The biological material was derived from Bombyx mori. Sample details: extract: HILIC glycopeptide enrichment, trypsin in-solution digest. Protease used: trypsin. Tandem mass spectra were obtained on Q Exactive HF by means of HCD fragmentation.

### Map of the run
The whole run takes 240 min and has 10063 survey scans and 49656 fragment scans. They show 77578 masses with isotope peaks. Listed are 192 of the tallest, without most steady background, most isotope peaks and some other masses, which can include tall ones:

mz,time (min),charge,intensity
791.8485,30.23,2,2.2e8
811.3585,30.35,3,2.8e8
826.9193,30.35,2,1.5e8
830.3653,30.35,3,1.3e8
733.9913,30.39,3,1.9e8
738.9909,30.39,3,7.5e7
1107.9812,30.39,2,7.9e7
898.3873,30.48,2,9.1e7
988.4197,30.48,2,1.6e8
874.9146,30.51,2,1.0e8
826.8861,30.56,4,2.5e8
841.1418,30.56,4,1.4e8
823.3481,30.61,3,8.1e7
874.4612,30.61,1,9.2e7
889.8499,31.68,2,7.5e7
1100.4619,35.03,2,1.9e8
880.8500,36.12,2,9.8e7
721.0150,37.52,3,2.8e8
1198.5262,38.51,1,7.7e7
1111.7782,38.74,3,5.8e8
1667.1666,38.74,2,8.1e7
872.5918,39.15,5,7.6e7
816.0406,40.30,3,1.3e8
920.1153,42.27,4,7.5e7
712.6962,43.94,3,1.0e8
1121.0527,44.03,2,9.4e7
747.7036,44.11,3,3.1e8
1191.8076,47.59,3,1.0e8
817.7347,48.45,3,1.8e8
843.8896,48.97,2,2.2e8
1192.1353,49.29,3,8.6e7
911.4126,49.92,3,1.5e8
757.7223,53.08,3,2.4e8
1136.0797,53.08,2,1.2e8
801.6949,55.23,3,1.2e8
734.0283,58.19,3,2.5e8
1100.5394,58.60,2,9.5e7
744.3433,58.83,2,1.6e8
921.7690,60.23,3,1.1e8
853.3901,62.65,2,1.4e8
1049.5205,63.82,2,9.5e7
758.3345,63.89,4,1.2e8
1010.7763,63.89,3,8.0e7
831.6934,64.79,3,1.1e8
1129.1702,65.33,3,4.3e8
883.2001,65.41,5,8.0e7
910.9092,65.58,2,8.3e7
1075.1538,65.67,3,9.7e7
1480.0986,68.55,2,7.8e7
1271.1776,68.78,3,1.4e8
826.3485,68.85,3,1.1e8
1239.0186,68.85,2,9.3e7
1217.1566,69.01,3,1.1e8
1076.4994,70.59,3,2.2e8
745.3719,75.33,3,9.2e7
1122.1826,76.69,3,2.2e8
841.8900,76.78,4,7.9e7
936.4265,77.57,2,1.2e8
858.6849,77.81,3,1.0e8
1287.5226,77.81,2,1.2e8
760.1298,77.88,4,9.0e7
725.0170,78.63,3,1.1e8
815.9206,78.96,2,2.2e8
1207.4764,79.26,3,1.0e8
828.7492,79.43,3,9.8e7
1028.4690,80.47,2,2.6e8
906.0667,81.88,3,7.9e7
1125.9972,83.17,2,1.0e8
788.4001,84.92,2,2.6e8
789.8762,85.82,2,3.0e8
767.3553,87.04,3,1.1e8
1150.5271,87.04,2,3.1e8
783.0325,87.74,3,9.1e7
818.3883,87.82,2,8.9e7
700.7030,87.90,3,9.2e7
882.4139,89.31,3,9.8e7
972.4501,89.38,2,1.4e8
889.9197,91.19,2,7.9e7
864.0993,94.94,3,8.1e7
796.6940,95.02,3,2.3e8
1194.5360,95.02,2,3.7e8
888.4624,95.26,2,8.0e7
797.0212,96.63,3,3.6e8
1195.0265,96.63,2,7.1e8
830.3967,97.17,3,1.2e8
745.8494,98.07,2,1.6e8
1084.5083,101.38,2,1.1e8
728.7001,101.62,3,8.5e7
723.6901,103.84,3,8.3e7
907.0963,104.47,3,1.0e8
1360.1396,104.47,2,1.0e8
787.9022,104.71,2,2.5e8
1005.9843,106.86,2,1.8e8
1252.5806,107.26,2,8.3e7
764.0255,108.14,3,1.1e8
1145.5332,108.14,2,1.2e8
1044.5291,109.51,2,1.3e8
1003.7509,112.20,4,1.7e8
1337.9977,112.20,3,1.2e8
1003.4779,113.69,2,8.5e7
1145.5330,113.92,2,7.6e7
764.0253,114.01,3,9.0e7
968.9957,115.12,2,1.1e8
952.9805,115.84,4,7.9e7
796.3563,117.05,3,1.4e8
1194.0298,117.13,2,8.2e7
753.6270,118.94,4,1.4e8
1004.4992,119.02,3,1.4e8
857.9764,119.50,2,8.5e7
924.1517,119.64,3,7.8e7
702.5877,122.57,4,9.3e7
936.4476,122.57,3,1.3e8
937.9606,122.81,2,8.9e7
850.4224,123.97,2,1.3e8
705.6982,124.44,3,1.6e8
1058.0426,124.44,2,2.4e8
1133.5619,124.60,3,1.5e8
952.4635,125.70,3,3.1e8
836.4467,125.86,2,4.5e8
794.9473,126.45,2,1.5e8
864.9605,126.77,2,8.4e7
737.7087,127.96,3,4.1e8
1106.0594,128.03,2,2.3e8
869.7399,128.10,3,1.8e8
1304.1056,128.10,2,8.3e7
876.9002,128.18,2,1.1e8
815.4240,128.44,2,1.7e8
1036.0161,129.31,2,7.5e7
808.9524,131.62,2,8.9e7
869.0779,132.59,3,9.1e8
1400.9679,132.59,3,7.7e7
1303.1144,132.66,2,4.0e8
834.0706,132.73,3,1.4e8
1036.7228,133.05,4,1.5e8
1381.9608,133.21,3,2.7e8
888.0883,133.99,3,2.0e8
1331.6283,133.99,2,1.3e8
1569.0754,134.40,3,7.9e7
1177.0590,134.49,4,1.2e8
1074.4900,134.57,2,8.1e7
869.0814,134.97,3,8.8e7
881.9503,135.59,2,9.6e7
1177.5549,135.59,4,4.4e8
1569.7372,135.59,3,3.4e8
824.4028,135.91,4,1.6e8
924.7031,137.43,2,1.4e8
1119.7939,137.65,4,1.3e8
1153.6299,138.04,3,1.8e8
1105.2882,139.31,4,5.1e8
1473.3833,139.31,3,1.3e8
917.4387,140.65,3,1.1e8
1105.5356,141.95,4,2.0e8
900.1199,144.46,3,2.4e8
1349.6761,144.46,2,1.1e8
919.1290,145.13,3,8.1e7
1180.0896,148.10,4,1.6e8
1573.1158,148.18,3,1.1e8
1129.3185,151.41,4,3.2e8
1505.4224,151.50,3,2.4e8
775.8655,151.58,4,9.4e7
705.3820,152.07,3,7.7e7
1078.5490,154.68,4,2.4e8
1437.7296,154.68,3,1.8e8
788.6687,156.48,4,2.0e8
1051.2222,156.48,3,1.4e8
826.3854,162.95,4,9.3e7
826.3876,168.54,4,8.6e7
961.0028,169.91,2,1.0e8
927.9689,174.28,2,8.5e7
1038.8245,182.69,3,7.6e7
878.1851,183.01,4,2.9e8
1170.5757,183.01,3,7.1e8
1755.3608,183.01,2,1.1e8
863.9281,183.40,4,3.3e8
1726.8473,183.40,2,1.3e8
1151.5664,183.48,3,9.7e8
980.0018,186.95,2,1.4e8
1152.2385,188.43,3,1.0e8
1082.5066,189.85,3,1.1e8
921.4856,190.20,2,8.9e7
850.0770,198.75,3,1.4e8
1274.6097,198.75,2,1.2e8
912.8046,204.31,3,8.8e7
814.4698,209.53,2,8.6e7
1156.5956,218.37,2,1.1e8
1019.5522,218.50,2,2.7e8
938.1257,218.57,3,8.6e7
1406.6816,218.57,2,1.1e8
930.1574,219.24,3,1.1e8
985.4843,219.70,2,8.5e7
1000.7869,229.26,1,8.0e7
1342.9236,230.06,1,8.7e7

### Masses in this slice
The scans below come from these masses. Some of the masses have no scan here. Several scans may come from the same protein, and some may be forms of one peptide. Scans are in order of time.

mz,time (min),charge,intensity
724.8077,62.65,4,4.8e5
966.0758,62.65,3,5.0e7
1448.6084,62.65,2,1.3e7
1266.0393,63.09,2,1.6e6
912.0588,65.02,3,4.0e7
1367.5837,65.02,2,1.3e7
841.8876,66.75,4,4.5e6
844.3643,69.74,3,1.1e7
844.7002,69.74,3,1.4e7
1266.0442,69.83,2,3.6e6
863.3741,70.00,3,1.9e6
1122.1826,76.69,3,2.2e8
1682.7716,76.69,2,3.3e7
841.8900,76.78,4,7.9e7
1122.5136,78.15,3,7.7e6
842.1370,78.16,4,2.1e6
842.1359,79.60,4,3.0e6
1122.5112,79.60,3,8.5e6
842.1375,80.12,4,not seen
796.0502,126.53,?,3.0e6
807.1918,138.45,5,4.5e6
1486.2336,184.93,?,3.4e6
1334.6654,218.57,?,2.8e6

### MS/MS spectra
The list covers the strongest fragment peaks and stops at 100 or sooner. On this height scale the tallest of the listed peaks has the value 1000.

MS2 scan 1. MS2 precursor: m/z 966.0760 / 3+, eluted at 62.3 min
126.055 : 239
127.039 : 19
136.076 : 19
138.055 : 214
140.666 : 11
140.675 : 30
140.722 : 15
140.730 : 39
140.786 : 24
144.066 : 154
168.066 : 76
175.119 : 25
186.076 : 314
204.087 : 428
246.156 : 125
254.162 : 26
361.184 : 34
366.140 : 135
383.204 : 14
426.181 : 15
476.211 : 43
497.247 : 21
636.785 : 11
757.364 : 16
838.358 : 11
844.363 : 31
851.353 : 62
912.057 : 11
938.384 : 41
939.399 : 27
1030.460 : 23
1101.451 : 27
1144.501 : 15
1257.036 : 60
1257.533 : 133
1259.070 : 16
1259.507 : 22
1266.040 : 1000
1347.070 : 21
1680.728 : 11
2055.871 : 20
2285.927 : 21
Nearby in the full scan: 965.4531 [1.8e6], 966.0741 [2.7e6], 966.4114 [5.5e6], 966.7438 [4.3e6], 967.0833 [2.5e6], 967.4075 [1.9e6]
Assigned peaks: 175.12 -> y1 +R, 246.16 -> y2 +A, 361.18 -> y3 +D, 476.21 -> y4 +D, 851.35 -> y7 +PYD, 426.18 -> y7 2+, 938.38 -> y8 +S, 1101.45 -> y9 +Y, 254.16 -> b2 +RP, 383.20 -> b3 +E, 497.25 -> b4 +N, 757.36 -> b6 +PY, 1030.46 -> b9 +GSE, 1144.50 -> b10 +N, 636.79 -> b11 2+ +Q, 1680.73 -> b15, 2055.87 -> b18 +PYD, 2285.93 -> b20 +DD, 138.06 -> HexNAc fragment, 144.07 -> HexNAc fragment, 168.07 -> HexNAc-2H2O, 186.08 -> HexNAc-H2O, 204.09 -> HexNAc, 366.14 -> HexHexNAc, 844.36 -> Y0 3+, 912.06 -> Y1 3+, 1266.04 -> Y0 2+, 136.08 -> imm(Y)
Putative IDs:
  RPENPYGSENQGTYSPYDDDAR, carrying O-linked sugar of composition HexNAc1Hex1 (+365.132 Da) at an undetermined site, probable
From: Hemolin (A0A8R2R6D9)

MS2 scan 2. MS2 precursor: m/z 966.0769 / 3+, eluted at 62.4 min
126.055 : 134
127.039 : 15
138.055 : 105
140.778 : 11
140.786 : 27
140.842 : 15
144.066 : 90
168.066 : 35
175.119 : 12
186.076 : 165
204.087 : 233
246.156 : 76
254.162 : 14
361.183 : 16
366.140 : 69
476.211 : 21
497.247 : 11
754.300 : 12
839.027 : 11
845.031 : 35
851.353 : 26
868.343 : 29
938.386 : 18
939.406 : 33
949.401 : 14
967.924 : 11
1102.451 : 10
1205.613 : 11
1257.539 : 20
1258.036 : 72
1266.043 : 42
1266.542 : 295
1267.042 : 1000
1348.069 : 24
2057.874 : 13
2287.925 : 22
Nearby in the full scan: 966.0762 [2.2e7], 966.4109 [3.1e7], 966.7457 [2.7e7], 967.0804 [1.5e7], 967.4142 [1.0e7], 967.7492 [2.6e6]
Assigned peaks: 175.12 -> y1 +R, 246.16 -> y2 +A, 361.18 -> y3 +D, 476.21 -> y4 +D, 754.30 -> y6 +YD, 851.35 -> y7 +P, 938.39 -> y8 +S, 254.16 -> b2 +RP, 497.25 -> b4 +EN, 138.06 -> HexNAc fragment, 144.07 -> HexNAc fragment, 168.07 -> HexNAc-2H2O, 186.08 -> HexNAc-H2O, 204.09 -> HexNAc, 366.14 -> HexHexNAc, 1266.04 -> Y0 2+
Putative IDs:
  RPENPYGSENQGTYSPYDDDAR plus O-linked sugar of composition HexNAc1Hex1 (+365.132 Da), site not determined, probable
From: Hemolin (A0A8R2R6D9)

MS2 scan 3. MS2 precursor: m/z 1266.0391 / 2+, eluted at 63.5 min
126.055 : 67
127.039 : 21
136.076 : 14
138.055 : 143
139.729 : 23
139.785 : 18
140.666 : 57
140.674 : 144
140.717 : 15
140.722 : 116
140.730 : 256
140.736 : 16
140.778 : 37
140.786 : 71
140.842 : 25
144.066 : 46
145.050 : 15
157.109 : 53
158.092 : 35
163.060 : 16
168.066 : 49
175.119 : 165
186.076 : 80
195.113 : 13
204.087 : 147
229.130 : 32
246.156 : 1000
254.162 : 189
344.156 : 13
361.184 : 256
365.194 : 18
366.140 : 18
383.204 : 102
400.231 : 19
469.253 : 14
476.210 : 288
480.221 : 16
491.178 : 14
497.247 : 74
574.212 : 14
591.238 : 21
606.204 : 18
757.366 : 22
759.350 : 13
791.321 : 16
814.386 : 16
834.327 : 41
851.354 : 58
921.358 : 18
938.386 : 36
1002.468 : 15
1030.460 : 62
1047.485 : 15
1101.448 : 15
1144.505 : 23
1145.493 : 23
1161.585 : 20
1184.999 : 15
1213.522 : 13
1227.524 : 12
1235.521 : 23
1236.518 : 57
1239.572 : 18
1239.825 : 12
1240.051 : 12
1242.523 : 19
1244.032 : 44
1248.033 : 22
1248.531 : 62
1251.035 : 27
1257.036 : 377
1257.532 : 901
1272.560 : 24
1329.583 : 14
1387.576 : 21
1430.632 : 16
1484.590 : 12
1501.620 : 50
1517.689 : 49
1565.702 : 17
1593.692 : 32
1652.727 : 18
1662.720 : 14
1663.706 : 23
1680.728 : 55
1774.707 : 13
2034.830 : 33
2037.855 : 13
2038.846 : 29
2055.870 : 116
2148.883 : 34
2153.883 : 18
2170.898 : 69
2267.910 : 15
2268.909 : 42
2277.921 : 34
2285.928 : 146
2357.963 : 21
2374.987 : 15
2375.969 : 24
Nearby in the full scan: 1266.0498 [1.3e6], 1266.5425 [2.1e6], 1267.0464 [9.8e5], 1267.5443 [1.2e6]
Assigned peaks: 175.12 -> y1 +R, 246.16 -> y2 +A, 361.18 -> y3 +D, 476.21 -> y4 +D, 591.24 -> y5 +D, 851.35 -> y7 +PY, 938.39 -> y8 +S, 1101.45 -> y9 +Y, 1387.58 -> y12 +QGT, 1501.62 -> y13 +N, 1774.71 -> y16 +GSE, 2034.83 -> y18 +PY, 2148.88 -> y19 +N, 2277.92 -> y20 +E, 2374.99 -> y21 +P, 254.16 -> b2 +RP, 383.20 -> b3 +E, 497.25 -> b4 +N, 757.37 -> b6 +PY, 814.39 -> b7 +G, 1030.46 -> b9 +SE, 1144.51 -> b10 +N, 1272.56 -> b11 +Q, 1329.58 -> b12 +G, 1430.63 -> b13 +T, 1593.69 -> b14 +Y, 1680.73 -> b15 +S, 2055.87 -> b18 +PYD, 2170.90 -> b19 +D, 2285.93 -> b20 +D, 157.11 -> y1-H2O, 158.09 -> y1-NH3, 229.13 -> y2-NH3, 344.16 -> y3-NH3, 574.21 -> y5-NH3, 834.33 -> y7-NH3, 921.36 -> y8-NH3, 1484.59 -> y13-NH3, 2357.96 -> y21-NH3, 365.19 -> b3-H2O, 480.22 -> b4-NH3, 1662.72 -> b15-H2O, 1663.71 -> b15-NH3, 2037.86 -> b18-H2O, 2038.85 -> b18-NH3, 2153.88 -> b19-NH3, 2267.91 -> b20-H2O, 2268.91 -> b20-NH3, 469.25 -> a4, 1002.47 -> a9, 1565.70 -> a14, 1652.73 -> a15, 1257.04 -> parent-H2O 2+, 1257.53 -> parent-NH3 2+, 491.18 -> int PYDD, 606.20 -> int PYDDD, 136.08 -> imm(Y)
Putative IDs:
  RPENPYGSENQGTYSPYDDDAR, secure
From: Hemolin (A0A8R2R6D9)

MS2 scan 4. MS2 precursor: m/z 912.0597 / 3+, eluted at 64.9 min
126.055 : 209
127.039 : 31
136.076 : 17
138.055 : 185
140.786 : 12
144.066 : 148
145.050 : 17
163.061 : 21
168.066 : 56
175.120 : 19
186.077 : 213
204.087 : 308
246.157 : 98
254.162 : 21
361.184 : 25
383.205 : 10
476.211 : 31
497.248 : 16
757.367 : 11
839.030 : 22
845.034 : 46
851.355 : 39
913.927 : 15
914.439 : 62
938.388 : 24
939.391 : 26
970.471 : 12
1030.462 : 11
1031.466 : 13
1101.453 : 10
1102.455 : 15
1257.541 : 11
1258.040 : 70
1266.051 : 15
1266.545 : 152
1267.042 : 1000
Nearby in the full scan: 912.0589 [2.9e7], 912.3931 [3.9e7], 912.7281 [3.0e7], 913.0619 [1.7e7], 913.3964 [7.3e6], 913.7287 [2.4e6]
Assigned peaks: 175.12 -> y1 +R, 246.16 -> y2 +A, 361.18 -> y3 +D, 476.21 -> y4 +D, 851.36 -> y7 +PYD, 938.39 -> y8 +S, 1101.45 -> y9 +Y, 254.16 -> b2 +RP, 383.21 -> b3 +E, 497.25 -> b4 +N, 757.37 -> b6 +PY, 1030.46 -> b9 +GSE, 138.06 -> HexNAc fragment, 144.07 -> HexNAc fragment, 168.07 -> HexNAc-2H2O, 186.08 -> HexNAc-H2O, 204.09 -> HexNAc, 1266.05 -> Y0 2+, 136.08 -> imm(Y), 939.39 -> y8 13C, 1031.47 -> b9 13C
Putative IDs:
  RPENPYGSENQGTYSPYDDDAR + O-linked sugar of composition HexNAc1 (+203.079 Da) (site open), probable
From: Hemolin (A0A8R2R6D9)

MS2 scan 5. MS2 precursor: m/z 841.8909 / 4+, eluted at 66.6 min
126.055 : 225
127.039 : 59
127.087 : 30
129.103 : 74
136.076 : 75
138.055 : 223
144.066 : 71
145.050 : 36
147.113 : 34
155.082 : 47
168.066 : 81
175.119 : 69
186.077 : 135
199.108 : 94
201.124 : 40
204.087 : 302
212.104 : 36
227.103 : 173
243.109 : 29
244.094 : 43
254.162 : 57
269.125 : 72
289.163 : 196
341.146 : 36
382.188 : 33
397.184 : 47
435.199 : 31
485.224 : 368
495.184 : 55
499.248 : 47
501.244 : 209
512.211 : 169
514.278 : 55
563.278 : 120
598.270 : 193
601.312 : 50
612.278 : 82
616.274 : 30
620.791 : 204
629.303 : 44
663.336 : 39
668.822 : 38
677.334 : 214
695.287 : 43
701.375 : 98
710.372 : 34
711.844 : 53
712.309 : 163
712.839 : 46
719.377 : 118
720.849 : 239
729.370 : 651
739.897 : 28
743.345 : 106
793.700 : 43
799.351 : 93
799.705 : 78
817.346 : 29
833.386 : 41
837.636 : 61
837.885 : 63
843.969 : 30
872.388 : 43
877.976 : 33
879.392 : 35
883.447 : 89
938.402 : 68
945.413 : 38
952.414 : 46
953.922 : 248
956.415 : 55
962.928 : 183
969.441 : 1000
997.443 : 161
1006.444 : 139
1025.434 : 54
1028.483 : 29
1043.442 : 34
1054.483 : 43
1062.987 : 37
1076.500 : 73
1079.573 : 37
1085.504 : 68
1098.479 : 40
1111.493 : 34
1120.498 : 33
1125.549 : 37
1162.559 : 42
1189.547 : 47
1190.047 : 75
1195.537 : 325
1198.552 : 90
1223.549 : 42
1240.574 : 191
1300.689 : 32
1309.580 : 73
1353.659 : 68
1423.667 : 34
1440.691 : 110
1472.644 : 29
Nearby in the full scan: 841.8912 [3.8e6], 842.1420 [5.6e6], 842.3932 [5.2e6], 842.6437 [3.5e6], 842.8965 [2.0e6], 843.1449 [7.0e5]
Assigned peaks: 175.12 -> y1 +R, 289.16 -> y2 +N, 501.24 -> y4 +PD, 629.30 -> y5 +Q, 743.35 -> y6 +N, 872.39 -> y7 +E, 969.44 -> y8 +P, 485.22 -> y8 2+, 1098.48 -> y9 +E, 1195.54 -> y10 +P, 598.27 -> y10 2+, 1309.58 -> y11 +N, 1472.64 -> y12 +Y, 962.93 -> y18 2+, 1006.44 -> y19 2+ +S, 1062.99 -> y20 2+ +I, 1120.50 -> y21 2+ +D, 254.16 -> b2 +RP, 514.28 -> b4 +PY, 601.31 -> b5 +S, 729.37 -> b6 +Q, 883.45 -> b8 +PG, 499.25 -> b9 2+ +N, 1125.55 -> b10 +Q, 563.28 -> b10 2+, 1240.57 -> b11 +D, 620.79 -> b11 2+, 1353.66 -> b12 +I, 677.33 -> b12 2+, 1440.69 -> b13 +S, 720.85 -> b13 2+, 1028.48 -> b20 2+, 1085.50 -> b21 2+ +N, 1198.55 -> b23 2+ +PE, 612.28 -> y5-NH3, 952.41 -> y8-NH3, 953.92 -> y18-H2O 2+, 997.44 -> y19-H2O 2+, 1111.49 -> y21-H2O 2+, 1223.55 -> b11-NH3, 668.82 -> b12-NH3 2+, 1423.67 -> b13-NH3, 711.84 -> b13-H2O 2+, 1076.50 -> b21-H2O 2+, 1189.55 -> b23-H2O 2+, 1190.05 -> b23-NH3 2+, 701.38 -> a6, 837.64 -> parent-NH3 4+, 127.09 -> int PG-CO, 155.08 -> int PG, 199.11 -> int PE-CO, 201.12 -> int IS, 212.10 -> int NP, 227.10 -> int PE, 243.11 -> int NQ, 244.09 -> int QD, 269.13 -> int PGN, 341.15 -> int NPE, 397.18 -> int QPGN, 512.21 -> int PGNQD, 136.08 -> imm(Y), 837.89 -> parent-NH3 4+ 13C
Putative IDs:
  RPPYSQPGNQDISPGGGSPYNPEPENQPDNR, secure
From: Hemolin (A0A8R2R6D9)

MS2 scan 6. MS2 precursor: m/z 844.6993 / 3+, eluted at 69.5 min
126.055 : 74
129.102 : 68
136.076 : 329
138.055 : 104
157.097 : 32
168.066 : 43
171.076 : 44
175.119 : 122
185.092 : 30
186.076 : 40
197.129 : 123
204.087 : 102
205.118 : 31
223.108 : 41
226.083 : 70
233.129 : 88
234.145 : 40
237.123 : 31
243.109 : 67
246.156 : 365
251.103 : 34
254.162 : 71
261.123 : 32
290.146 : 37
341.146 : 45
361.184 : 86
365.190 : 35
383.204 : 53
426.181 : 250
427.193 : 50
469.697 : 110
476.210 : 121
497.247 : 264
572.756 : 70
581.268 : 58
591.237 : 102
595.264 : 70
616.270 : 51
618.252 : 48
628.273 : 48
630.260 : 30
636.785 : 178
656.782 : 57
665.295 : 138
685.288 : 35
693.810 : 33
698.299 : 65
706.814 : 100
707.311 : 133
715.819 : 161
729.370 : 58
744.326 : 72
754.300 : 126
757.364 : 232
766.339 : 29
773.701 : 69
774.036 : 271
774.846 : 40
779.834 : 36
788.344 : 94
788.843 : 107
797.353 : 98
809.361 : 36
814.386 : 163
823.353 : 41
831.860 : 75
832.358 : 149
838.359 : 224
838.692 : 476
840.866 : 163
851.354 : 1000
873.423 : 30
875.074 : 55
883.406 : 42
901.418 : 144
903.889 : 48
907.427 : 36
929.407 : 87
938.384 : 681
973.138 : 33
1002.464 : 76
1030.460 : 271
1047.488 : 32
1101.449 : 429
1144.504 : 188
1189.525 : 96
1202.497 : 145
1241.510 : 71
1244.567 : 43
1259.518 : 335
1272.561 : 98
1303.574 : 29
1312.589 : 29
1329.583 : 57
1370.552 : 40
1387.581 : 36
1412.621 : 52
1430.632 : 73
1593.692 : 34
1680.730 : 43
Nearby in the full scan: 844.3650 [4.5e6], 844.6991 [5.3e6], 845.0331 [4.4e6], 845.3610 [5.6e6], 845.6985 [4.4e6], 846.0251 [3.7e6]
Assigned peaks: 175.12 -> y1 +R, 246.16 -> y2 +A, 361.18 -> y3 +D, 476.21 -> y4 +D, 591.24 -> y5 +D, 754.30 -> y6 +Y, 851.35 -> y7 +P, 426.18 -> y7 2+, 938.38 -> y8 +S, 469.70 -> y8 2+, 1101.45 -> y9 +Y, 1202.50 -> y10 +T, 1259.52 -> y11 +G, 630.26 -> y11 2+, 1387.58 -> y12 +Q, 254.16 -> b2 +RP, 383.20 -> b3 +E, 497.25 -> b4 +N, 757.36 -> b6 +PY, 814.39 -> b7 +G, 901.42 -> b8 +S, 1030.46 -> b9 +E, 1144.50 -> b10 +N, 572.76 -> b10 2+, 1272.56 -> b11 +Q, 636.79 -> b11 2+, 1329.58 -> b12 +G, 665.30 -> b12 2+, 1430.63 -> b13 +T, 715.82 -> b13 2+, 1593.69 -> b14 +Y, 797.35 -> b14 2+, 1680.73 -> b15 +S, 840.87 -> b15 2+, 1241.51 -> y11-H2O, 1370.55 -> y12-NH3, 685.29 -> y12-H2O 2+, 365.19 -> b3-H2O, 883.41 -> b8-H2O, 628.27 -> b11-NH3 2+, 656.78 -> b12-NH3 2+, 1412.62 -> b13-H2O, 706.81 -> b13-H2O 2+, 707.31 -> b13-NH3 2+, 788.34 -> b14-H2O 2+, 788.84 -> b14-NH3 2+, 831.86 -> b15-H2O 2+, 832.36 -> b15-NH3 2+, 729.37 -> a6, 873.42 -> a8, 1002.46 -> a9, 1244.57 -> a11, 838.36 -> parent-H2O 3+, 838.69 -> parent-NH3 3+, 157.10 -> int SP-CO, 185.09 -> int SP, 223.11 -> int YS-CO, 233.13 -> int PY-CO, 243.11 -> int NQ, 251.10 -> int YS, 261.12 -> int PY, 341.15 -> int PEN, 136.08 -> imm(Y)
Putative IDs:
  RPENPYGSENQGTYSPYDDDAR via the M+1 peak, secure
From: Hemolin (A0A8R2R6D9)

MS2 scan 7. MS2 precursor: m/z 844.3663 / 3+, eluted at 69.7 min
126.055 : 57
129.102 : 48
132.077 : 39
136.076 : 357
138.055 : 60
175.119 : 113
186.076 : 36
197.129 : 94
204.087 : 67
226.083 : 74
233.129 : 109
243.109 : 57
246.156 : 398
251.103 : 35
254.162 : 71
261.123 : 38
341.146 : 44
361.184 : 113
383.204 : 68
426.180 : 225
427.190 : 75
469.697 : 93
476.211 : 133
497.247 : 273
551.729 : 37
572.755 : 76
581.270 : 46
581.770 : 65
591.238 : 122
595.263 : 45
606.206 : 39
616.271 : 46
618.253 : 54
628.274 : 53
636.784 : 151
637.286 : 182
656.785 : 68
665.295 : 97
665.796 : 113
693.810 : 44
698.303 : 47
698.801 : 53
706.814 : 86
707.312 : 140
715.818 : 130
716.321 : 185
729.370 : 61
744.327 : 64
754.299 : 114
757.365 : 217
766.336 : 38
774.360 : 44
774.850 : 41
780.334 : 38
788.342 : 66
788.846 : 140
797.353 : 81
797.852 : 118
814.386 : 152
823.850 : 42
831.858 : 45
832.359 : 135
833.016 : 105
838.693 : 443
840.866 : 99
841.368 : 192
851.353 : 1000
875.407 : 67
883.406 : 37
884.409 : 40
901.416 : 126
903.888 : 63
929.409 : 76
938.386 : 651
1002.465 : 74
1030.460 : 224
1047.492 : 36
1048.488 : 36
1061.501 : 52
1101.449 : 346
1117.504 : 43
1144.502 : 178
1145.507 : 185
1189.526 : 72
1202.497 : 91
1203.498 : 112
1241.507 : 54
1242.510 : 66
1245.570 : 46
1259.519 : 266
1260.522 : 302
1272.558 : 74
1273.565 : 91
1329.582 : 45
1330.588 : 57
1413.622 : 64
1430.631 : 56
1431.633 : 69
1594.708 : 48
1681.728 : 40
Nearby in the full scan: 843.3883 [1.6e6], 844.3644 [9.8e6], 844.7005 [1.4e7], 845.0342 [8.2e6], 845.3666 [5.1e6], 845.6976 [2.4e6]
Same neutral mass as scan 3, in a different charge state, but 6 min later. Shared peaks include scan 3's y1, y2, y3, y4, y5, y7, y8 and y9.
Assigned peaks: 175.12 -> y1 +R, 246.16 -> y2 +A, 361.18 -> y3 +D, 476.21 -> y4 +D, 591.24 -> y5 +D, 754.30 -> y6 +Y, 851.35 -> y7 +P, 426.18 -> y7 2+, 938.39 -> y8 +S, 469.70 -> y8 2+, 1101.45 -> y9 +Y, 1202.50 -> y10 +T, 1259.52 -> y11 +G, 254.16 -> b2 +RP, 383.20 -> b3 +E, 497.25 -> b4 +N, 757.37 -> b6 +PY, 814.39 -> b7 +G, 901.42 -> b8 +S, 1030.46 -> b9 +E, 1144.50 -> b10 +N, 572.76 -> b10 2+, 1272.56 -> b11 +Q, 636.78 -> b11 2+, 1329.58 -> b12 +G, 665.30 -> b12 2+, 1430.63 -> b13 +T, 715.82 -> b13 2+, 797.35 -> b14 2+ +Y, 840.87 -> b15 2+ +S, 1241.51 -> y11-H2O, 883.41 -> b8-H2O, 628.27 -> b11-NH3 2+, 656.79 -> b12-NH3 2+, 706.81 -> b13-H2O 2+, 707.31 -> b13-NH3 2+, 788.34 -> b14-H2O 2+, 831.86 -> b15-H2O 2+, 832.36 -> b15-NH3 2+, 729.37 -> a6, 1002.47 -> a9, 838.69 -> parent-NH3 3+, 233.13 -> int PY-CO, 243.11 -> int NQ, 251.10 -> int YS, 261.12 -> int PY, 341.15 -> int PEN, 606.21 -> int PYDDD, 136.08 -> imm(Y), 637.29 -> b11 2+ 13C, 665.80 -> b12 2+ 13C, 716.32 -> b13 2+ 13C, 797.85 -> b14 2+ 13C, 841.37 -> b15 2+ 13C, 884.41 -> b8-H2O 13C, 1145.51 -> b10 13C, 1203.50 -> y10 13C, 1242.51 -> y11-H2O 13C, 1260.52 -> y11 13C, 1273.57 -> b11 13C, 1330.59 -> b12 13C, 1431.63 -> b13 13C
Putative IDs:
  RPENPYGSENQGTYSPYDDDAR, secure
From: Hemolin (A0A8R2R6D9)

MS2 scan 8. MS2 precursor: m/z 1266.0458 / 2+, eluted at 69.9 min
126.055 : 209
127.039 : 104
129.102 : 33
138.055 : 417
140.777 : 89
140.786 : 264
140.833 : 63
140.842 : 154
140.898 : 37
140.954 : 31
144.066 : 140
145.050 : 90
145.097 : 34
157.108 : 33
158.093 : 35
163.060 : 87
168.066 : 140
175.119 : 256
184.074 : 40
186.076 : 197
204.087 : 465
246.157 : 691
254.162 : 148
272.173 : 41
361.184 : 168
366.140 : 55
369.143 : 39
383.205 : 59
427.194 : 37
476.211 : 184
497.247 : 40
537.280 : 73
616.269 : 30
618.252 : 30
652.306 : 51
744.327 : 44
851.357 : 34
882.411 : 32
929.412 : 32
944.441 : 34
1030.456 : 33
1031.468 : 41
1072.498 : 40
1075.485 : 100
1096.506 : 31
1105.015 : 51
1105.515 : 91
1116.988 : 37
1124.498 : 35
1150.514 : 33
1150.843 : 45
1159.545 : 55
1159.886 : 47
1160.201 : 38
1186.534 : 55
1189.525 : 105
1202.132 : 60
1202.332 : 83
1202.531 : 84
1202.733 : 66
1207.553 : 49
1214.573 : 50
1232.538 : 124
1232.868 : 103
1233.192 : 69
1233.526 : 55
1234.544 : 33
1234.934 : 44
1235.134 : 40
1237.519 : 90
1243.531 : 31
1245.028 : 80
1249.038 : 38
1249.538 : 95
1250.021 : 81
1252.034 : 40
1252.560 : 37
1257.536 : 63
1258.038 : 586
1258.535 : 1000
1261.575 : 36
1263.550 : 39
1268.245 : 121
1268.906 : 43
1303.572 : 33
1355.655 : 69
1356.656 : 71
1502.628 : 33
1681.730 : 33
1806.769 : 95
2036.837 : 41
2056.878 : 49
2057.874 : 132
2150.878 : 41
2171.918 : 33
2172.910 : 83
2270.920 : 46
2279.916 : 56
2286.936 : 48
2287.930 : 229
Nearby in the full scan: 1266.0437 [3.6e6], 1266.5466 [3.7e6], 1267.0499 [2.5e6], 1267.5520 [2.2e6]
The same neutral mass as scan 7, at another charge and at about the same time. Shared peaks include that scan's b3, b4, b9, y1, y2, y3, y4 and y7.
Assigned peaks: 175.12 -> y1 +R, 246.16 -> y2 +A, 361.18 -> y3 +D, 476.21 -> y4 +D, 851.36 -> y7 +PYD, 254.16 -> b2 +RP, 383.21 -> b3 +E, 497.25 -> b4 +N, 1030.46 -> b9, 157.11 -> y1-H2O, 158.09 -> y1-NH3, 1257.54 -> parent-NH3 2+, 1031.47 -> b9 13C
Putative IDs:
  RPENPYGSENQGTYSPYDDDAR, probable
From: Hemolin (A0A8R2R6D9)

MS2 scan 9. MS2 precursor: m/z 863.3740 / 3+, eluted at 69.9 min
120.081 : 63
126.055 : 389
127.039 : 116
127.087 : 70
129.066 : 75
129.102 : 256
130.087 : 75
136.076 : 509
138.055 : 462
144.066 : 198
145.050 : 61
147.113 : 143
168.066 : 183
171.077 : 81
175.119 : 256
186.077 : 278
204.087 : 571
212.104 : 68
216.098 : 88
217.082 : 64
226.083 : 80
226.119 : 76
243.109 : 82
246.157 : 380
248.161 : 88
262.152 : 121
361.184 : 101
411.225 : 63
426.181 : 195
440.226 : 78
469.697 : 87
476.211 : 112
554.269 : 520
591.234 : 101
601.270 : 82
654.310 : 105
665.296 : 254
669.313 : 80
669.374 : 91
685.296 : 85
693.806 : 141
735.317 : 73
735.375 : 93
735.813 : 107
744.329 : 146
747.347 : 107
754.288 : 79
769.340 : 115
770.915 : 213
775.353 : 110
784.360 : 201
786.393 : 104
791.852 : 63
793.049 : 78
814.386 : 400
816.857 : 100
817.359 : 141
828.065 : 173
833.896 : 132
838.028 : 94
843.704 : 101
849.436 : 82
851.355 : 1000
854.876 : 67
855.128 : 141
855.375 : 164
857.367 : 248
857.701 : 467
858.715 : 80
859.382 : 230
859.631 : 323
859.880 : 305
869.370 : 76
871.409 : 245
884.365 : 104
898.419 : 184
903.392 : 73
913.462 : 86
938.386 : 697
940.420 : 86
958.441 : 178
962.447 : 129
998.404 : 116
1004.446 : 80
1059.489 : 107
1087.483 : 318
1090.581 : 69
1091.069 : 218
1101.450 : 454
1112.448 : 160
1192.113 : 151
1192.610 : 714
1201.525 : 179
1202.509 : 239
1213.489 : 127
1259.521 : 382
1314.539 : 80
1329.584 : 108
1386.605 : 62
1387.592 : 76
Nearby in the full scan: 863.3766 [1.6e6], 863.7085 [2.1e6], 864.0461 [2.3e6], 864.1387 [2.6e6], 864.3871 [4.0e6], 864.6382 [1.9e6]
Relative to scan 7, this peptide measures about 57.02 Da heavier. Recurring here: scan 7's y5, y7, y7 2+, y8, y8 2+, y9, y10 and y11. Moved by the same mass: scan 7's b3 to 440.23, b4 to 554.27, b6 to 814.39, b7 to 871.41, b8 to 958.44.
Assigned peaks: 175.12 -> y1 +R, 246.16 -> y2 +A, 361.18 -> y3 +D, 476.21 -> y4 +D, 591.23 -> y5 +D, 851.36 -> y7 +PY, 426.18 -> y7 2+, 938.39 -> y8 +S, 469.70 -> y8 2+, 1101.45 -> y9 +Y, 1202.51 -> y10 +T, 1259.52 -> y11 +G, 440.23 -> b3 +(+57.02)-RPE, 554.27 -> b4 +N, 814.39 -> b6 +PY, 871.41 -> b7 +G, 958.44 -> b8 +S, 1087.48 -> b9 +E, 1201.53 -> b10 +N, 601.27 -> b10 2+, 1329.58 -> b11 +Q, 665.30 -> b11 2+, 1386.61 -> b12 +G, 693.81 -> b12 2+, 744.33 -> b13 2+ +T, 212.10 -> b3-NH3 2+, 940.42 -> b8-H2O, 685.30 -> b12-NH3 2+, 735.81 -> b13-NH3 2+, 816.86 -> b14-H2O 2+, 786.39 -> a6, 1059.49 -> a9, 857.37 -> parent-H2O 3+, 857.70 -> parent-NH3 3+, 217.08 -> int SE, 243.11 -> int NQ, 136.08 -> imm(Y), 817.36 -> b14-H2O 2+ 13C
Putative IDs:
  (+57.02)-RPENPYGSENQGTYSPYDDDAR, uncertain
  RPE(+57.02)NPYGSENQGTYSPYDDDAR, outside chance
From: Hemolin (A0A8R2R6D9), if the peptide is right

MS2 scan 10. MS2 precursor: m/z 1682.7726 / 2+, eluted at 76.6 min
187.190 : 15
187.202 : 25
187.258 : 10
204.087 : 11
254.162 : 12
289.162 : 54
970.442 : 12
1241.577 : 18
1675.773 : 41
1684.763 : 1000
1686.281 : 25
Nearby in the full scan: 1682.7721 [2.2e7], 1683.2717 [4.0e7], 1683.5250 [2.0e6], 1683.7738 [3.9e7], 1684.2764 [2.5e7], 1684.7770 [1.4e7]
Assigned peaks: 289.16 -> y2 +NR, 254.16 -> b2 +RP
Putative IDs:
  RPPYSQPGNQDISPGGGSPYNPEPENQPDNR, uncertain
From: Hemolin (A0A8R2R6D9), if the peptide is right

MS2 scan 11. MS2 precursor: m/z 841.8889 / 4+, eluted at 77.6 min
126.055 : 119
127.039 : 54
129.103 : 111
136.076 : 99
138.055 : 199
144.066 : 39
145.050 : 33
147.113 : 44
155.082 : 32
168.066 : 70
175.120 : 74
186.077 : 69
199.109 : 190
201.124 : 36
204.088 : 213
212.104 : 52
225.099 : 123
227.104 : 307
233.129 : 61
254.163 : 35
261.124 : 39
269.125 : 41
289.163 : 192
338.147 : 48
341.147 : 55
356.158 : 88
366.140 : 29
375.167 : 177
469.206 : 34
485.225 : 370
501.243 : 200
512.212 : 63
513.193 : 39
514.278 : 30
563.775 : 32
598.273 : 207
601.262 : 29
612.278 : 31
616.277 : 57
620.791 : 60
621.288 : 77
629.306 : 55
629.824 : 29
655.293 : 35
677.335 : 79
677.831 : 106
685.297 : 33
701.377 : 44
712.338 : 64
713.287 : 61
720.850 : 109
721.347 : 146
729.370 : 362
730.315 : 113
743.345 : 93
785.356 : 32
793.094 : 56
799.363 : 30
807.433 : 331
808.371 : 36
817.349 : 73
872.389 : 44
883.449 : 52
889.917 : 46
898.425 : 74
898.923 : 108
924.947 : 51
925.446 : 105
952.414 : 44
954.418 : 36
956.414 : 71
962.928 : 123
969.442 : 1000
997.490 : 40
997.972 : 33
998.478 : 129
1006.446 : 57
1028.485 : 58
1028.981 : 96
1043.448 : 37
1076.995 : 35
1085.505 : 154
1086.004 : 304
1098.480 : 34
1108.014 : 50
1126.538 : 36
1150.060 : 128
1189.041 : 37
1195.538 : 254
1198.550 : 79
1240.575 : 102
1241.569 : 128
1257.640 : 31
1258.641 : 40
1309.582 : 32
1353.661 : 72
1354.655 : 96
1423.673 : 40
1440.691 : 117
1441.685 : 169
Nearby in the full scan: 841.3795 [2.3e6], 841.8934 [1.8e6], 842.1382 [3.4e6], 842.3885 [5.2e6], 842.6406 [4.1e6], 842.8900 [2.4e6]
The same precursor as scan 5, but 11 min later. The peaks in common include that scan's y8, y8 2+, y9, y10, y10 2+, y11, y18 2+ and y19 2+.
Assigned peaks: 175.12 -> y1 +R, 289.16 -> y2 +N, 501.24 -> y4 +PD, 629.31 -> y5 +Q, 743.35 -> y6 +N, 872.39 -> y7 +E, 969.44 -> y8 +P, 485.23 -> y8 2+, 1098.48 -> y9 +E, 1195.54 -> y10 +P, 598.27 -> y10 2+, 1309.58 -> y11 +N, 655.29 -> y11 2+, 785.36 -> y13 2+ +PY, 962.93 -> y18 2+, 1006.45 -> y19 2+ +S, 254.16 -> b2 +RP, 514.28 -> b4 +PY, 729.37 -> b6 +SQ, 883.45 -> b8 +PG, 997.49 -> b9 +N, 1240.58 -> b11 +QD, 620.79 -> b11 2+, 1353.66 -> b12 +I, 677.34 -> b12 2+, 1440.69 -> b13 +S, 720.85 -> b13 2+, 898.43 -> b18 2+, 1028.49 -> b20 2+ +PY, 1085.51 -> b21 2+ +N, 1198.55 -> b23 2+ +PE, 612.28 -> y5-NH3, 952.41 -> y8-NH3, 954.42 -> y18-NH3 2+, 712.34 -> b6-NH3, 1423.67 -> b13-NH3, 889.92 -> b18-NH3 2+, 1077.00 -> b21-NH3 2+, 701.38 -> a6, 155.08 -> int PG, 199.11 -> int PE-CO, 201.12 -> int IS, 212.10 -> int NP, 227.10 -> int PE, 233.13 -> int PY-CO, 261.12 -> int PY, 269.13 -> int PGN, 341.15 -> int NPE, 356.16 -> int PGGGS, 375.17 -> int PYN, 469.21 -> int PENQ, 512.21 -> int PGNQD, 601.26 -> int PYNPE, 136.08 -> imm(Y), 621.29 -> b11 2+ 13C, 677.83 -> b12 2+ 13C, 721.35 -> b13 2+ 13C, 898.92 -> b18 2+ 13C, 1028.98 -> b20 2+ 13C, 1086.00 -> b21 2+ 13C, 1241.57 -> b11 13C, 1354.66 -> b12 13C, 1441.69 -> b13 13C
Putative IDs:
  RPPYSQPGNQDISPGGGSPYNPEPENQPDNR, secure
From: Hemolin (A0A8R2R6D9)

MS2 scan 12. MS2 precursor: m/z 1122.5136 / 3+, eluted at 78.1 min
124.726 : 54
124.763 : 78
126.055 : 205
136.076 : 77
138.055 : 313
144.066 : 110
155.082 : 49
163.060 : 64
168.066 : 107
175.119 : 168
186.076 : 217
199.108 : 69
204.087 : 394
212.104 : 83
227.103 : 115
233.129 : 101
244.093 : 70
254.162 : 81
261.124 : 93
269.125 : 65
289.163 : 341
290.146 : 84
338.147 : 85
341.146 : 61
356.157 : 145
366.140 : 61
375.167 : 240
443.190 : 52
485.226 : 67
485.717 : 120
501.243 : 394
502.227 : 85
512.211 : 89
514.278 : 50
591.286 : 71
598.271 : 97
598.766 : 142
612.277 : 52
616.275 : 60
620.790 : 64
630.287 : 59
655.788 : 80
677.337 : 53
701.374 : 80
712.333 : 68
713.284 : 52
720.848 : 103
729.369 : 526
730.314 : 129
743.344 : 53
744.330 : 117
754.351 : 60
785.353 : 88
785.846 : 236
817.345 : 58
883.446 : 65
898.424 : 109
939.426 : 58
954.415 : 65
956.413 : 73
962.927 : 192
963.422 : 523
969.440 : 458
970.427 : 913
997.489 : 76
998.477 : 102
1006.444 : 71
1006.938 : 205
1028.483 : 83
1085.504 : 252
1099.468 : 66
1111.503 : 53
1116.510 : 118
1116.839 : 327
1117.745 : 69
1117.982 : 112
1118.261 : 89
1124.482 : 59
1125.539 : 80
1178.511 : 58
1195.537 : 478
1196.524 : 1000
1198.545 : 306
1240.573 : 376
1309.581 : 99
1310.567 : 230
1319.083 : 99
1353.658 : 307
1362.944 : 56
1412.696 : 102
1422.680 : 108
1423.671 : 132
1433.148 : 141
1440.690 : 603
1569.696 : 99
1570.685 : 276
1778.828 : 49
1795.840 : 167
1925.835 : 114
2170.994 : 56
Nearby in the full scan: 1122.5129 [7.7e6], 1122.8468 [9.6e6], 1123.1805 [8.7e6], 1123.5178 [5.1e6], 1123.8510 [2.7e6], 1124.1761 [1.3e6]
Relative to scan 5, the neutral mass is about 0.98 Da heavier. Recurring here: that scan's b13, b13 2+, b20 2+, b21 2+, b23 2+, y1, y2 and y4. Shifted by that mass, divided by the ion's charge: scan 5's y5 to 630.29, y6 to 744.33, y8 to 970.43, y8 2+ to 485.72, y9 to 1099.47.
Assigned peaks: 175.12 -> y1 +R, 289.16 -> y2 +N, 501.24 -> y4 +PD, 630.29 -> y5 +Q(+0.98), 744.33 -> y6 +N, 970.43 -> y8 +PE, 485.72 -> y8 2+, 1099.47 -> y9 +E, 1196.52 -> y10 +P, 598.77 -> y10 2+, 1310.57 -> y11 +N, 655.79 -> y11 2+, 1570.69 -> y13 +PY, 785.85 -> y13 2+, 1925.84 -> y18, 963.42 -> y18 2+, 1006.94 -> y19 2+ +S, 1319.08 -> y25 2+, 254.16 -> b2 +RP, 514.28 -> b4 +PY, 729.37 -> b6 +SQ, 883.45 -> b8 +PG, 997.49 -> b9 +N, 1125.54 -> b10 +Q, 1240.57 -> b11 +D, 620.79 -> b11 2+, 1353.66 -> b12 +I, 677.34 -> b12 2+, 1440.69 -> b13 +S, 720.85 -> b13 2+, 1795.84 -> b18, 898.42 -> b18 2+, 1028.48 -> b20 2+ +PY, 1085.50 -> b21 2+ +N, 1198.55 -> b23 2+ +PE, 1433.15 -> b27 2+, 612.28 -> y5-H2O, 1178.51 -> y10-H2O, 954.42 -> y18-H2O 2+, 1422.68 -> b13-H2O, 1423.67 -> b13-NH3, 1778.83 -> b18-NH3, 701.37 -> a6, 1412.70 -> a13, 1116.51 -> parent-H2O 3+, 1116.84 -> parent-NH3 3+, 155.08 -> int PG, 199.11 -> int PE-CO, 212.10 -> int NP, 227.10 -> int PE, 233.13 -> int PY-CO, 244.09 -> int QD, 261.12 -> int PY, 269.13 -> int PGN, 341.15 -> int NPE, 356.16 -> int PGGGS, 375.17 -> int PYN, 512.21 -> int PGNQD, 136.08 -> imm(Y)
Putative IDs:
  RPPYSQPGNQDISPGGGSPYNPEPENQ(+0.98)PDNR, probable
  RPPYSQPGNQDISPGGGSPYNPEPEN(+0.98)QPDNR, outside chance
From: Hemolin (A0A8R2R6D9)

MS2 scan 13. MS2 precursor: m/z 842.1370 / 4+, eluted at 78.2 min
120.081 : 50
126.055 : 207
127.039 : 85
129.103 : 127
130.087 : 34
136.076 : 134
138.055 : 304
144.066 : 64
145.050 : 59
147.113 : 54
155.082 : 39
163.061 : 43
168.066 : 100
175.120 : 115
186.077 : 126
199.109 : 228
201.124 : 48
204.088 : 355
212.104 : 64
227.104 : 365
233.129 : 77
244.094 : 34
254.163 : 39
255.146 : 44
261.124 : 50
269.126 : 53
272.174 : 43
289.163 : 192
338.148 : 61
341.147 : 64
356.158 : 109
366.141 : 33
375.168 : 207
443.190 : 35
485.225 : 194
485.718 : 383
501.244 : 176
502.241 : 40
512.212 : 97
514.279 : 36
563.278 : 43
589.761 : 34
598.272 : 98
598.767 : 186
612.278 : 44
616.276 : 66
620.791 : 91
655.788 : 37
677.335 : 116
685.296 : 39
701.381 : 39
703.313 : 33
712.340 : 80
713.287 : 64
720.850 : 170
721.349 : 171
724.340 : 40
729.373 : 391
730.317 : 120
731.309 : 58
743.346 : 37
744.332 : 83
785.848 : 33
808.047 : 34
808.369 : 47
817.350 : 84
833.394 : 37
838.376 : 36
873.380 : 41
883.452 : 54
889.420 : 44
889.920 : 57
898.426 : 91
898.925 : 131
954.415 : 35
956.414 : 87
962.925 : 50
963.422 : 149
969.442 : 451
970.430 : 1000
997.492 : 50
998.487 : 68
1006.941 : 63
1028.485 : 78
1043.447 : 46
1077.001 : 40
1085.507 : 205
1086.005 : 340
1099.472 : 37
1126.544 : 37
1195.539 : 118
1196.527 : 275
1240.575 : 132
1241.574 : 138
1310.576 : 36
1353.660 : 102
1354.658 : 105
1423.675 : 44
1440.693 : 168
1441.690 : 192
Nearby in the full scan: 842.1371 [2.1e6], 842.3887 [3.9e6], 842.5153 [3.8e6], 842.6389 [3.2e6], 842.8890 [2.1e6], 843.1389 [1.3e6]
Same neutral mass as scan 12, at another charge and at about the same time. A modification may sit on another residue here, which would move the fragments between the two sites. The peaks in common include that scan's y9, y10, y10 2+, y11, y11 2+, y13 2+, y18 2+ and y19 2+.
Assigned peaks: 175.12 -> y1 +R, 289.16 -> y2 +N, 501.24 -> y4 +PD, 744.33 -> y6 +N(+0.98)Q, 873.38 -> y7 +E, 970.43 -> y8 +P, 485.72 -> y8 2+, 1099.47 -> y9 +E, 1196.53 -> y10 +P, 598.77 -> y10 2+, 1310.58 -> y11 +N, 655.79 -> y11 2+, 785.85 -> y13 2+ +PY, 963.42 -> y18 2+, 1006.94 -> y19 2+ +S, 254.16 -> b2 +RP, 514.28 -> b4 +PY, 729.37 -> b6 +SQ, 883.45 -> b8 +PG, 997.49 -> b9 +N, 563.28 -> b10 2+ +Q, 1240.58 -> b11 +D, 620.79 -> b11 2+, 1353.66 -> b12 +I, 677.34 -> b12 2+, 1440.69 -> b13 +S, 720.85 -> b13 2+, 898.43 -> b18 2+, 1028.49 -> b20 2+ +PY, 1085.51 -> b21 2+ +N, 612.28 -> y5-NH3, 589.76 -> y10-H2O 2+, 954.42 -> y18-H2O 2+, 712.34 -> b6-NH3, 1423.68 -> b13-NH3, 889.42 -> b18-H2O 2+, 889.92 -> b18-NH3 2+, 1077.00 -> b21-NH3 2+, 701.38 -> a6, 155.08 -> int PG, 199.11 -> int PE-CO, 201.12 -> int IS, 212.10 -> int NP, 227.10 -> int PE, 233.13 -> int PY-CO, 244.09 -> int QD, 261.12 -> int PY, 269.13 -> int PGN, 341.15 -> int NPE, 356.16 -> int PGGGS, 375.17 -> int PYN, 512.21 -> int PGNQD, 136.08 -> imm(Y), 721.35 -> b13 2+ 13C, 898.93 -> b18 2+ 13C, 1086.01 -> b21 2+ 13C, 1241.57 -> b11 13C, 1354.66 -> b12 13C, 1441.69 -> b13 13C
Putative IDs:
  RPPYSQPGNQDISPGGGSPYNPEPEN(+0.98)QPDNR, favoured
  RPPYSQPGNQDISPGGGSPYNPEPENQ(+0.98)PDNR, outside chance
From: Hemolin (A0A8R2R6D9)

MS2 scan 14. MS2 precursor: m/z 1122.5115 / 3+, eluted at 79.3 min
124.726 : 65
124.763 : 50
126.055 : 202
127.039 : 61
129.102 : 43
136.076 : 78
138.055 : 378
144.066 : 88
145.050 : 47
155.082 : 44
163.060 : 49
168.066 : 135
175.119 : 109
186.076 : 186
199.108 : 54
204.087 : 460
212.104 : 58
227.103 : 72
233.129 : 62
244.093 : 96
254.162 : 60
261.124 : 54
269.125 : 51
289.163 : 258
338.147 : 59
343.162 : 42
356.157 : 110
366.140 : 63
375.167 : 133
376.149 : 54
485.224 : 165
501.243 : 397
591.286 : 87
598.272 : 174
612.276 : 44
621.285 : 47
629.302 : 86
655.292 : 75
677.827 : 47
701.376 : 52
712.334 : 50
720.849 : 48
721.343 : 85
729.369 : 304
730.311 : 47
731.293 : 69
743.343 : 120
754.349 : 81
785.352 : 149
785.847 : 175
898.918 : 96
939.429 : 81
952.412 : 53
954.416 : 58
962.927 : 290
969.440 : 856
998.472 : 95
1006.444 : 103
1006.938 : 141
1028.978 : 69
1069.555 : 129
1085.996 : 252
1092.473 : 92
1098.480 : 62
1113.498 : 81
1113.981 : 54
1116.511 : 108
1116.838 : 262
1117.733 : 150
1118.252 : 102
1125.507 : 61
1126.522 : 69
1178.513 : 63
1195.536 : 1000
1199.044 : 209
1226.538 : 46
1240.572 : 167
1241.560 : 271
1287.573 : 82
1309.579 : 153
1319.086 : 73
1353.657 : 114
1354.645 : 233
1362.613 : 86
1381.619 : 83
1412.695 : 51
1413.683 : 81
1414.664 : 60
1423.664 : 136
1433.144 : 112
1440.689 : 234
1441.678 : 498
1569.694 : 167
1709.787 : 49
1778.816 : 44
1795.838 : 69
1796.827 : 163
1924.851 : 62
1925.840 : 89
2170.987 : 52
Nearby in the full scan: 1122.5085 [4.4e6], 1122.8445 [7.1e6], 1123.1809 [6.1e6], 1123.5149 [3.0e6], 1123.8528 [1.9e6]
Same precursor as scan 12. A modification may sit on another residue here, which would move the fragments between the two sites. The peaks in common include that scan's b2, b6, b27 2+, y1, y2, y4 and y25 2+.
Assigned peaks: 175.12 -> y1 +R, 289.16 -> y2 +N, 501.24 -> y4 +PD, 629.30 -> y5 +Q, 743.34 -> y6 +N, 969.44 -> y8 +PE, 485.22 -> y8 2+, 1098.48 -> y9 +E, 1195.54 -> y10 +P, 598.27 -> y10 2+, 1309.58 -> y11 +N, 655.29 -> y11 2+, 1569.69 -> y13 +PY, 785.35 -> y13 2+, 1924.85 -> y18, 962.93 -> y18 2+, 1006.44 -> y19 2+ +S, 1319.09 -> y25 2+, 254.16 -> b2 +RP, 729.37 -> b6, 998.47 -> b9 +PGN(+0.98), 1126.52 -> b10 +Q, 1241.56 -> b11 +D, 621.29 -> b11 2+, 1354.65 -> b12 +I, 677.83 -> b12 2+, 1441.68 -> b13 +S, 721.34 -> b13 2+, 1709.79 -> b17, 1796.83 -> b18 +S, 898.92 -> b18 2+, 1028.98 -> b20 2+ +PY, 2170.99 -> b21 +N, 1086.00 -> b21 2+, 1199.04 -> b23 2+ +PE, 1433.14 -> b27 2+, 612.28 -> y5-NH3, 952.41 -> y8-NH3, 1178.51 -> y10-NH3, 954.42 -> y18-NH3 2+, 1423.66 -> b13-H2O, 1778.82 -> b18-H2O, 1125.51 -> b22-H2O 2+, 701.38 -> a6, 1413.68 -> a13, 1116.51 -> parent-H2O 3+, 1116.84 -> parent-NH3 3+, 155.08 -> int PG, 199.11 -> int PE-CO, 212.10 -> int NP, 227.10 -> int PE, 233.13 -> int PY-CO, 244.09 -> int N(+0.98)Q, 261.12 -> int PY, 269.13 -> int PGGG, 356.16 -> int PGGGS, 375.17 -> int PYN, 136.08 -> imm(Y), 785.85 -> y13 2+ 13C, 1006.94 -> y19 2+ 13C, 1925.84 -> y18 13C
Putative IDs:
  RPPYSQPGN(+0.98)QDISPGGGSPYNPEPENQPDNR, probable
From: Hemolin (A0A8R2R6D9)

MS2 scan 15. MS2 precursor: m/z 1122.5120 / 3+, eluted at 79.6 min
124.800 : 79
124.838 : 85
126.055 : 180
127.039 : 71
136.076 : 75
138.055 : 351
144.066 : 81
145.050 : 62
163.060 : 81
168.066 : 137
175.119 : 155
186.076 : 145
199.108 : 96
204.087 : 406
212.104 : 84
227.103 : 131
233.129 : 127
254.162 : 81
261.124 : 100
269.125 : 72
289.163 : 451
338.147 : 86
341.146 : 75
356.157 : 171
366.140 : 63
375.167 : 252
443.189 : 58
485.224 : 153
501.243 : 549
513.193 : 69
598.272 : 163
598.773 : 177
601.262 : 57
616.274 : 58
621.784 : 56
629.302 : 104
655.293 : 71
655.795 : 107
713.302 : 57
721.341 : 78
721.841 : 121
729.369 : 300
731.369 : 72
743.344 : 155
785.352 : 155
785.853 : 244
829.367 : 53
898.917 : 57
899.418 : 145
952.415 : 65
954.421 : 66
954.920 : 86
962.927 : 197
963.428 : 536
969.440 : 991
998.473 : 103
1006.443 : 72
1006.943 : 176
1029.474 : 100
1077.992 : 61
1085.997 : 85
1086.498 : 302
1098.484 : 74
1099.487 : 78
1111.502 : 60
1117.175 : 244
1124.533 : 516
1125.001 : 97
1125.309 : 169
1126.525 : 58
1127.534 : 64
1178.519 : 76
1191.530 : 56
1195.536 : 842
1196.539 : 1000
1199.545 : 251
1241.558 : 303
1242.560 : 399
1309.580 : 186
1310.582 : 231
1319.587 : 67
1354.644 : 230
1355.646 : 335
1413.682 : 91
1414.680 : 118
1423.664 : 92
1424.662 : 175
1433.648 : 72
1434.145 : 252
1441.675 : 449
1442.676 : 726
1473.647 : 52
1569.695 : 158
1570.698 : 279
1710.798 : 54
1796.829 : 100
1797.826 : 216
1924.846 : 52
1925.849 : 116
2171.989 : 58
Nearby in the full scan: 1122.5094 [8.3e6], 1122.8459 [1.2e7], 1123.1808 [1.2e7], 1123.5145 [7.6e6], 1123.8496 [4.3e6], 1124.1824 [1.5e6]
Same precursor as scan 14 and at about the same time. Shared peaks include scan 14's y10 2+, y11, y11 2+, y13, y13 2+, y18, y18 2+ and y19 2+.
Assigned peaks: 175.12 -> y1 +R, 289.16 -> y2 +N, 501.24 -> y4 +PD, 629.30 -> y5 +Q, 743.34 -> y6 +N, 969.44 -> y8 +PE, 485.22 -> y8 2+, 1098.48 -> y9 +E, 1195.54 -> y10 +P, 598.27 -> y10 2+, 1309.58 -> y11 +N, 655.29 -> y11 2+, 1569.70 -> y13 +PY, 785.35 -> y13 2+, 1924.85 -> y18, 962.93 -> y18 2+, 1006.44 -> y19 2+ +S, 254.16 -> b2 +RP, 729.37 -> b6, 998.47 -> b9 +PGN(+0.98), 1126.53 -> b10 +Q, 1241.56 -> b11 +D, 1354.64 -> b12 +I, 1441.68 -> b13 +S, 721.34 -> b13 2+, 1796.83 -> b18, 898.92 -> b18 2+, 1086.00 -> b21 2+ +PYN, 952.42 -> y8-NH3, 1178.52 -> y10-NH3, 954.42 -> y18-NH3 2+, 1111.50 -> y21-H2O 2+, 1423.66 -> b13-H2O, 1413.68 -> a13, 199.11 -> int PE-CO, 212.10 -> int NP, 227.10 -> int PE, 233.13 -> int PY-CO, 261.12 -> int PY, 269.13 -> int PGGG, 341.15 -> int NPE, 356.16 -> int PGGGS, 375.17 -> int PYN, 513.19 -> int PGN(+0.98)QD, 601.26 -> int PYNPE, 136.08 -> imm(Y), 598.77 -> y10 2+ 13C, 655.80 -> y11 2+ 13C, 721.84 -> b13 2+ 13C, 785.85 -> y13 2+ 13C, 954.92 -> y18-NH3 2+ 13C, 1099.49 -> y9 13C, 1127.53 -> b10 13C, 1196.54 -> y10 13C, 1242.56 -> b11 13C, 1310.58 -> y11 13C, 1355.65 -> b12 13C, 1414.68 -> a13 13C, 1442.68 -> b13 13C, 1570.70 -> y13 13C, 1925.85 -> y18 13C
Putative IDs:
  RPPYSQPGN(+0.98)QDISPGGGSPYNPEPENQPDNR, probable
From: Hemolin (A0A8R2R6D9)

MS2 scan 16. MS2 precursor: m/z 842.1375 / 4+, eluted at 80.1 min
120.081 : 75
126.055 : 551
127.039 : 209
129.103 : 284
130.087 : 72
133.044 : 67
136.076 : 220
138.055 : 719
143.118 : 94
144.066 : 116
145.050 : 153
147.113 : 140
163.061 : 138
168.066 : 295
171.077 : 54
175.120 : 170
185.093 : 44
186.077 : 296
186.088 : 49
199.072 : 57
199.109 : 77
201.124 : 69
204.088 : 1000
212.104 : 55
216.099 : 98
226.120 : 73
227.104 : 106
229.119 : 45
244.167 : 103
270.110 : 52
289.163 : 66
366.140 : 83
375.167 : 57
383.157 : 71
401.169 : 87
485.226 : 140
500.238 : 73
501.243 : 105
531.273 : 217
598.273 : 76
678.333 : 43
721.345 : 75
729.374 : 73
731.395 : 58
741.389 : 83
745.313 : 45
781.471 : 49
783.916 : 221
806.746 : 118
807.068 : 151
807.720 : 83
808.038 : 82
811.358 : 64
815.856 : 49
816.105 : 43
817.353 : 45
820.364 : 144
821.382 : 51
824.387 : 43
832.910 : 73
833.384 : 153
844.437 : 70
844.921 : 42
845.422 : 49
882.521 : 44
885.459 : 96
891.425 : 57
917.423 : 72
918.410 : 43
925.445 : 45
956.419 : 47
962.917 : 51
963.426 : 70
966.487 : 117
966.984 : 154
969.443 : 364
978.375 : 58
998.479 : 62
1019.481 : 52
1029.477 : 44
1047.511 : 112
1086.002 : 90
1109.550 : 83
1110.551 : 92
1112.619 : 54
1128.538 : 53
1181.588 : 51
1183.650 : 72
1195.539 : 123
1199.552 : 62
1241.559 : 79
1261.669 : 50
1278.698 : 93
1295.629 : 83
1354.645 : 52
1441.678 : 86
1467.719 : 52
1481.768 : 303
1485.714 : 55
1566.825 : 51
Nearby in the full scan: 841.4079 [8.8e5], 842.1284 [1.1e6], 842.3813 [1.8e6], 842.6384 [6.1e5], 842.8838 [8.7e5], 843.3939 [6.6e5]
Same neutral mass as scan 12, at another charge, but 2 min later. A modification may sit on another residue here, which would move the fragments between the two sites. Recurring here: that scan's b6, y1, y2 and y4.
Assigned peaks: 175.12 -> y1 +R, 289.16 -> y2 +N, 501.24 -> y4 +PD, 969.44 -> y8, 485.23 -> y8 2+, 1195.54 -> y10 +PE, 598.27 -> y10 2+, 729.37 -> b6, 998.48 -> b9 +PGN(+0.98), 1241.56 -> b11 +QD, 1354.65 -> b12 +I, 1441.68 -> b13 +S, 721.35 -> b13 2+, 1086.00 -> b21 2+, 820.36 -> y14-NH3 2+, 136.08 -> imm(Y)
Putative IDs:
  RPPYSQPGN(+0.98)QDISPGGGSPYNPEPENQPDNR, favoured
From: Hemolin (A0A8R2R6D9), if the peptide is right

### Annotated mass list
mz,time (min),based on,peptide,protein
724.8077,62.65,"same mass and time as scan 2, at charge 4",RPENPYGSENQGTYSPYDDDAR with O-linked sugar of composition HexNAc1Hex1 (+365.132 Da) (unlocalised),Hemolin (A0A8R2R6D9)
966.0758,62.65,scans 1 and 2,RPENPYGSENQGTYSPYDDDAR + O-linked sugar of composition HexNAc1Hex1 (+365.132 Da) (site open),Hemolin (A0A8R2R6D9)
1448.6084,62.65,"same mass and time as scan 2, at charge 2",RPENPYGSENQGTYSPYDDDAR with O-linked sugar of composition HexNAc1Hex1 (+365.132 Da); the site is not settled,Hemolin (A0A8R2R6D9)
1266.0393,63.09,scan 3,RPENPYGSENQGTYSPYDDDAR,Hemolin (A0A8R2R6D9)
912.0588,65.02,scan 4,RPENPYGSENQGTYSPYDDDAR with O-linked sugar of composition HexNAc1 (+203.079 Da); the site is not settled,Hemolin (A0A8R2R6D9)
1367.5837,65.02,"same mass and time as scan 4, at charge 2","RPENPYGSENQGTYSPYDDDAR and O-linked sugar of composition HexNAc1 (+203.079 Da), position not fixed by the fragments",Hemolin (A0A8R2R6D9)
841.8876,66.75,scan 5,RPPYSQPGNQDISPGGGSPYNPEPENQPDNR,Hemolin (A0A8R2R6D9)
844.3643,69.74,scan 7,RPENPYGSENQGTYSPYDDDAR,Hemolin (A0A8R2R6D9)
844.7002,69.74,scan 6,RPENPYGSENQGTYSPYDDDAR via the M+1 peak,Hemolin (A0A8R2R6D9)
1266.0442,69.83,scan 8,RPENPYGSENQGTYSPYDDDAR,Hemolin (A0A8R2R6D9)
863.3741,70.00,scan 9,(+57.02)-RPENPYGSENQGTYSPYDDDAR (uncertain),"Hemolin (A0A8R2R6D9), if the peptide is right"
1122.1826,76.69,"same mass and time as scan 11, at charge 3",RPPYSQPGNQDISPGGGSPYNPEPENQPDNR,Hemolin (A0A8R2R6D9)
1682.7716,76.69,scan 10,RPPYSQPGNQDISPGGGSPYNPEPENQPDNR (uncertain),"Hemolin (A0A8R2R6D9), if the peptide is right"
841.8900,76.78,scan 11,RPPYSQPGNQDISPGGGSPYNPEPENQPDNR,Hemolin (A0A8R2R6D9)
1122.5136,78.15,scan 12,RPPYSQPGNQDISPGGGSPYNPEPENQ(+0.98)PDNR (site uncertain),Hemolin (A0A8R2R6D9)
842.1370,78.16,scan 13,RPPYSQPGNQDISPGGGSPYNPEPEN(+0.98)QPDNR (site uncertain),Hemolin (A0A8R2R6D9)
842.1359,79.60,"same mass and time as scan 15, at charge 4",RPPYSQPGN(+0.98)QDISPGGGSPYNPEPENQPDNR,Hemolin (A0A8R2R6D9)
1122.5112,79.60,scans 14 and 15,RPPYSQPGN(+0.98)QDISPGGGSPYNPEPENQPDNR,Hemolin (A0A8R2R6D9)
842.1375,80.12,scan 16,RPPYSQPGN(+0.98)QDISPGGGSPYNPEPENQPDNR (uncertain),"Hemolin (A0A8R2R6D9), if the peptide is right"
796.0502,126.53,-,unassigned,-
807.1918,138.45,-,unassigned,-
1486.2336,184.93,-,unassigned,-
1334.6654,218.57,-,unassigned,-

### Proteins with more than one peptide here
- Scans 1, 2, 3, 4, 5, 6, 7, 8, 11, 12, 13, 14 and 15: 2 peptides of Hemolin (A0A8R2R6D9). These scans cover residues 774-795 and 856-886 of its 4079 residues. Scans 9, 10 and 16 may belong here too.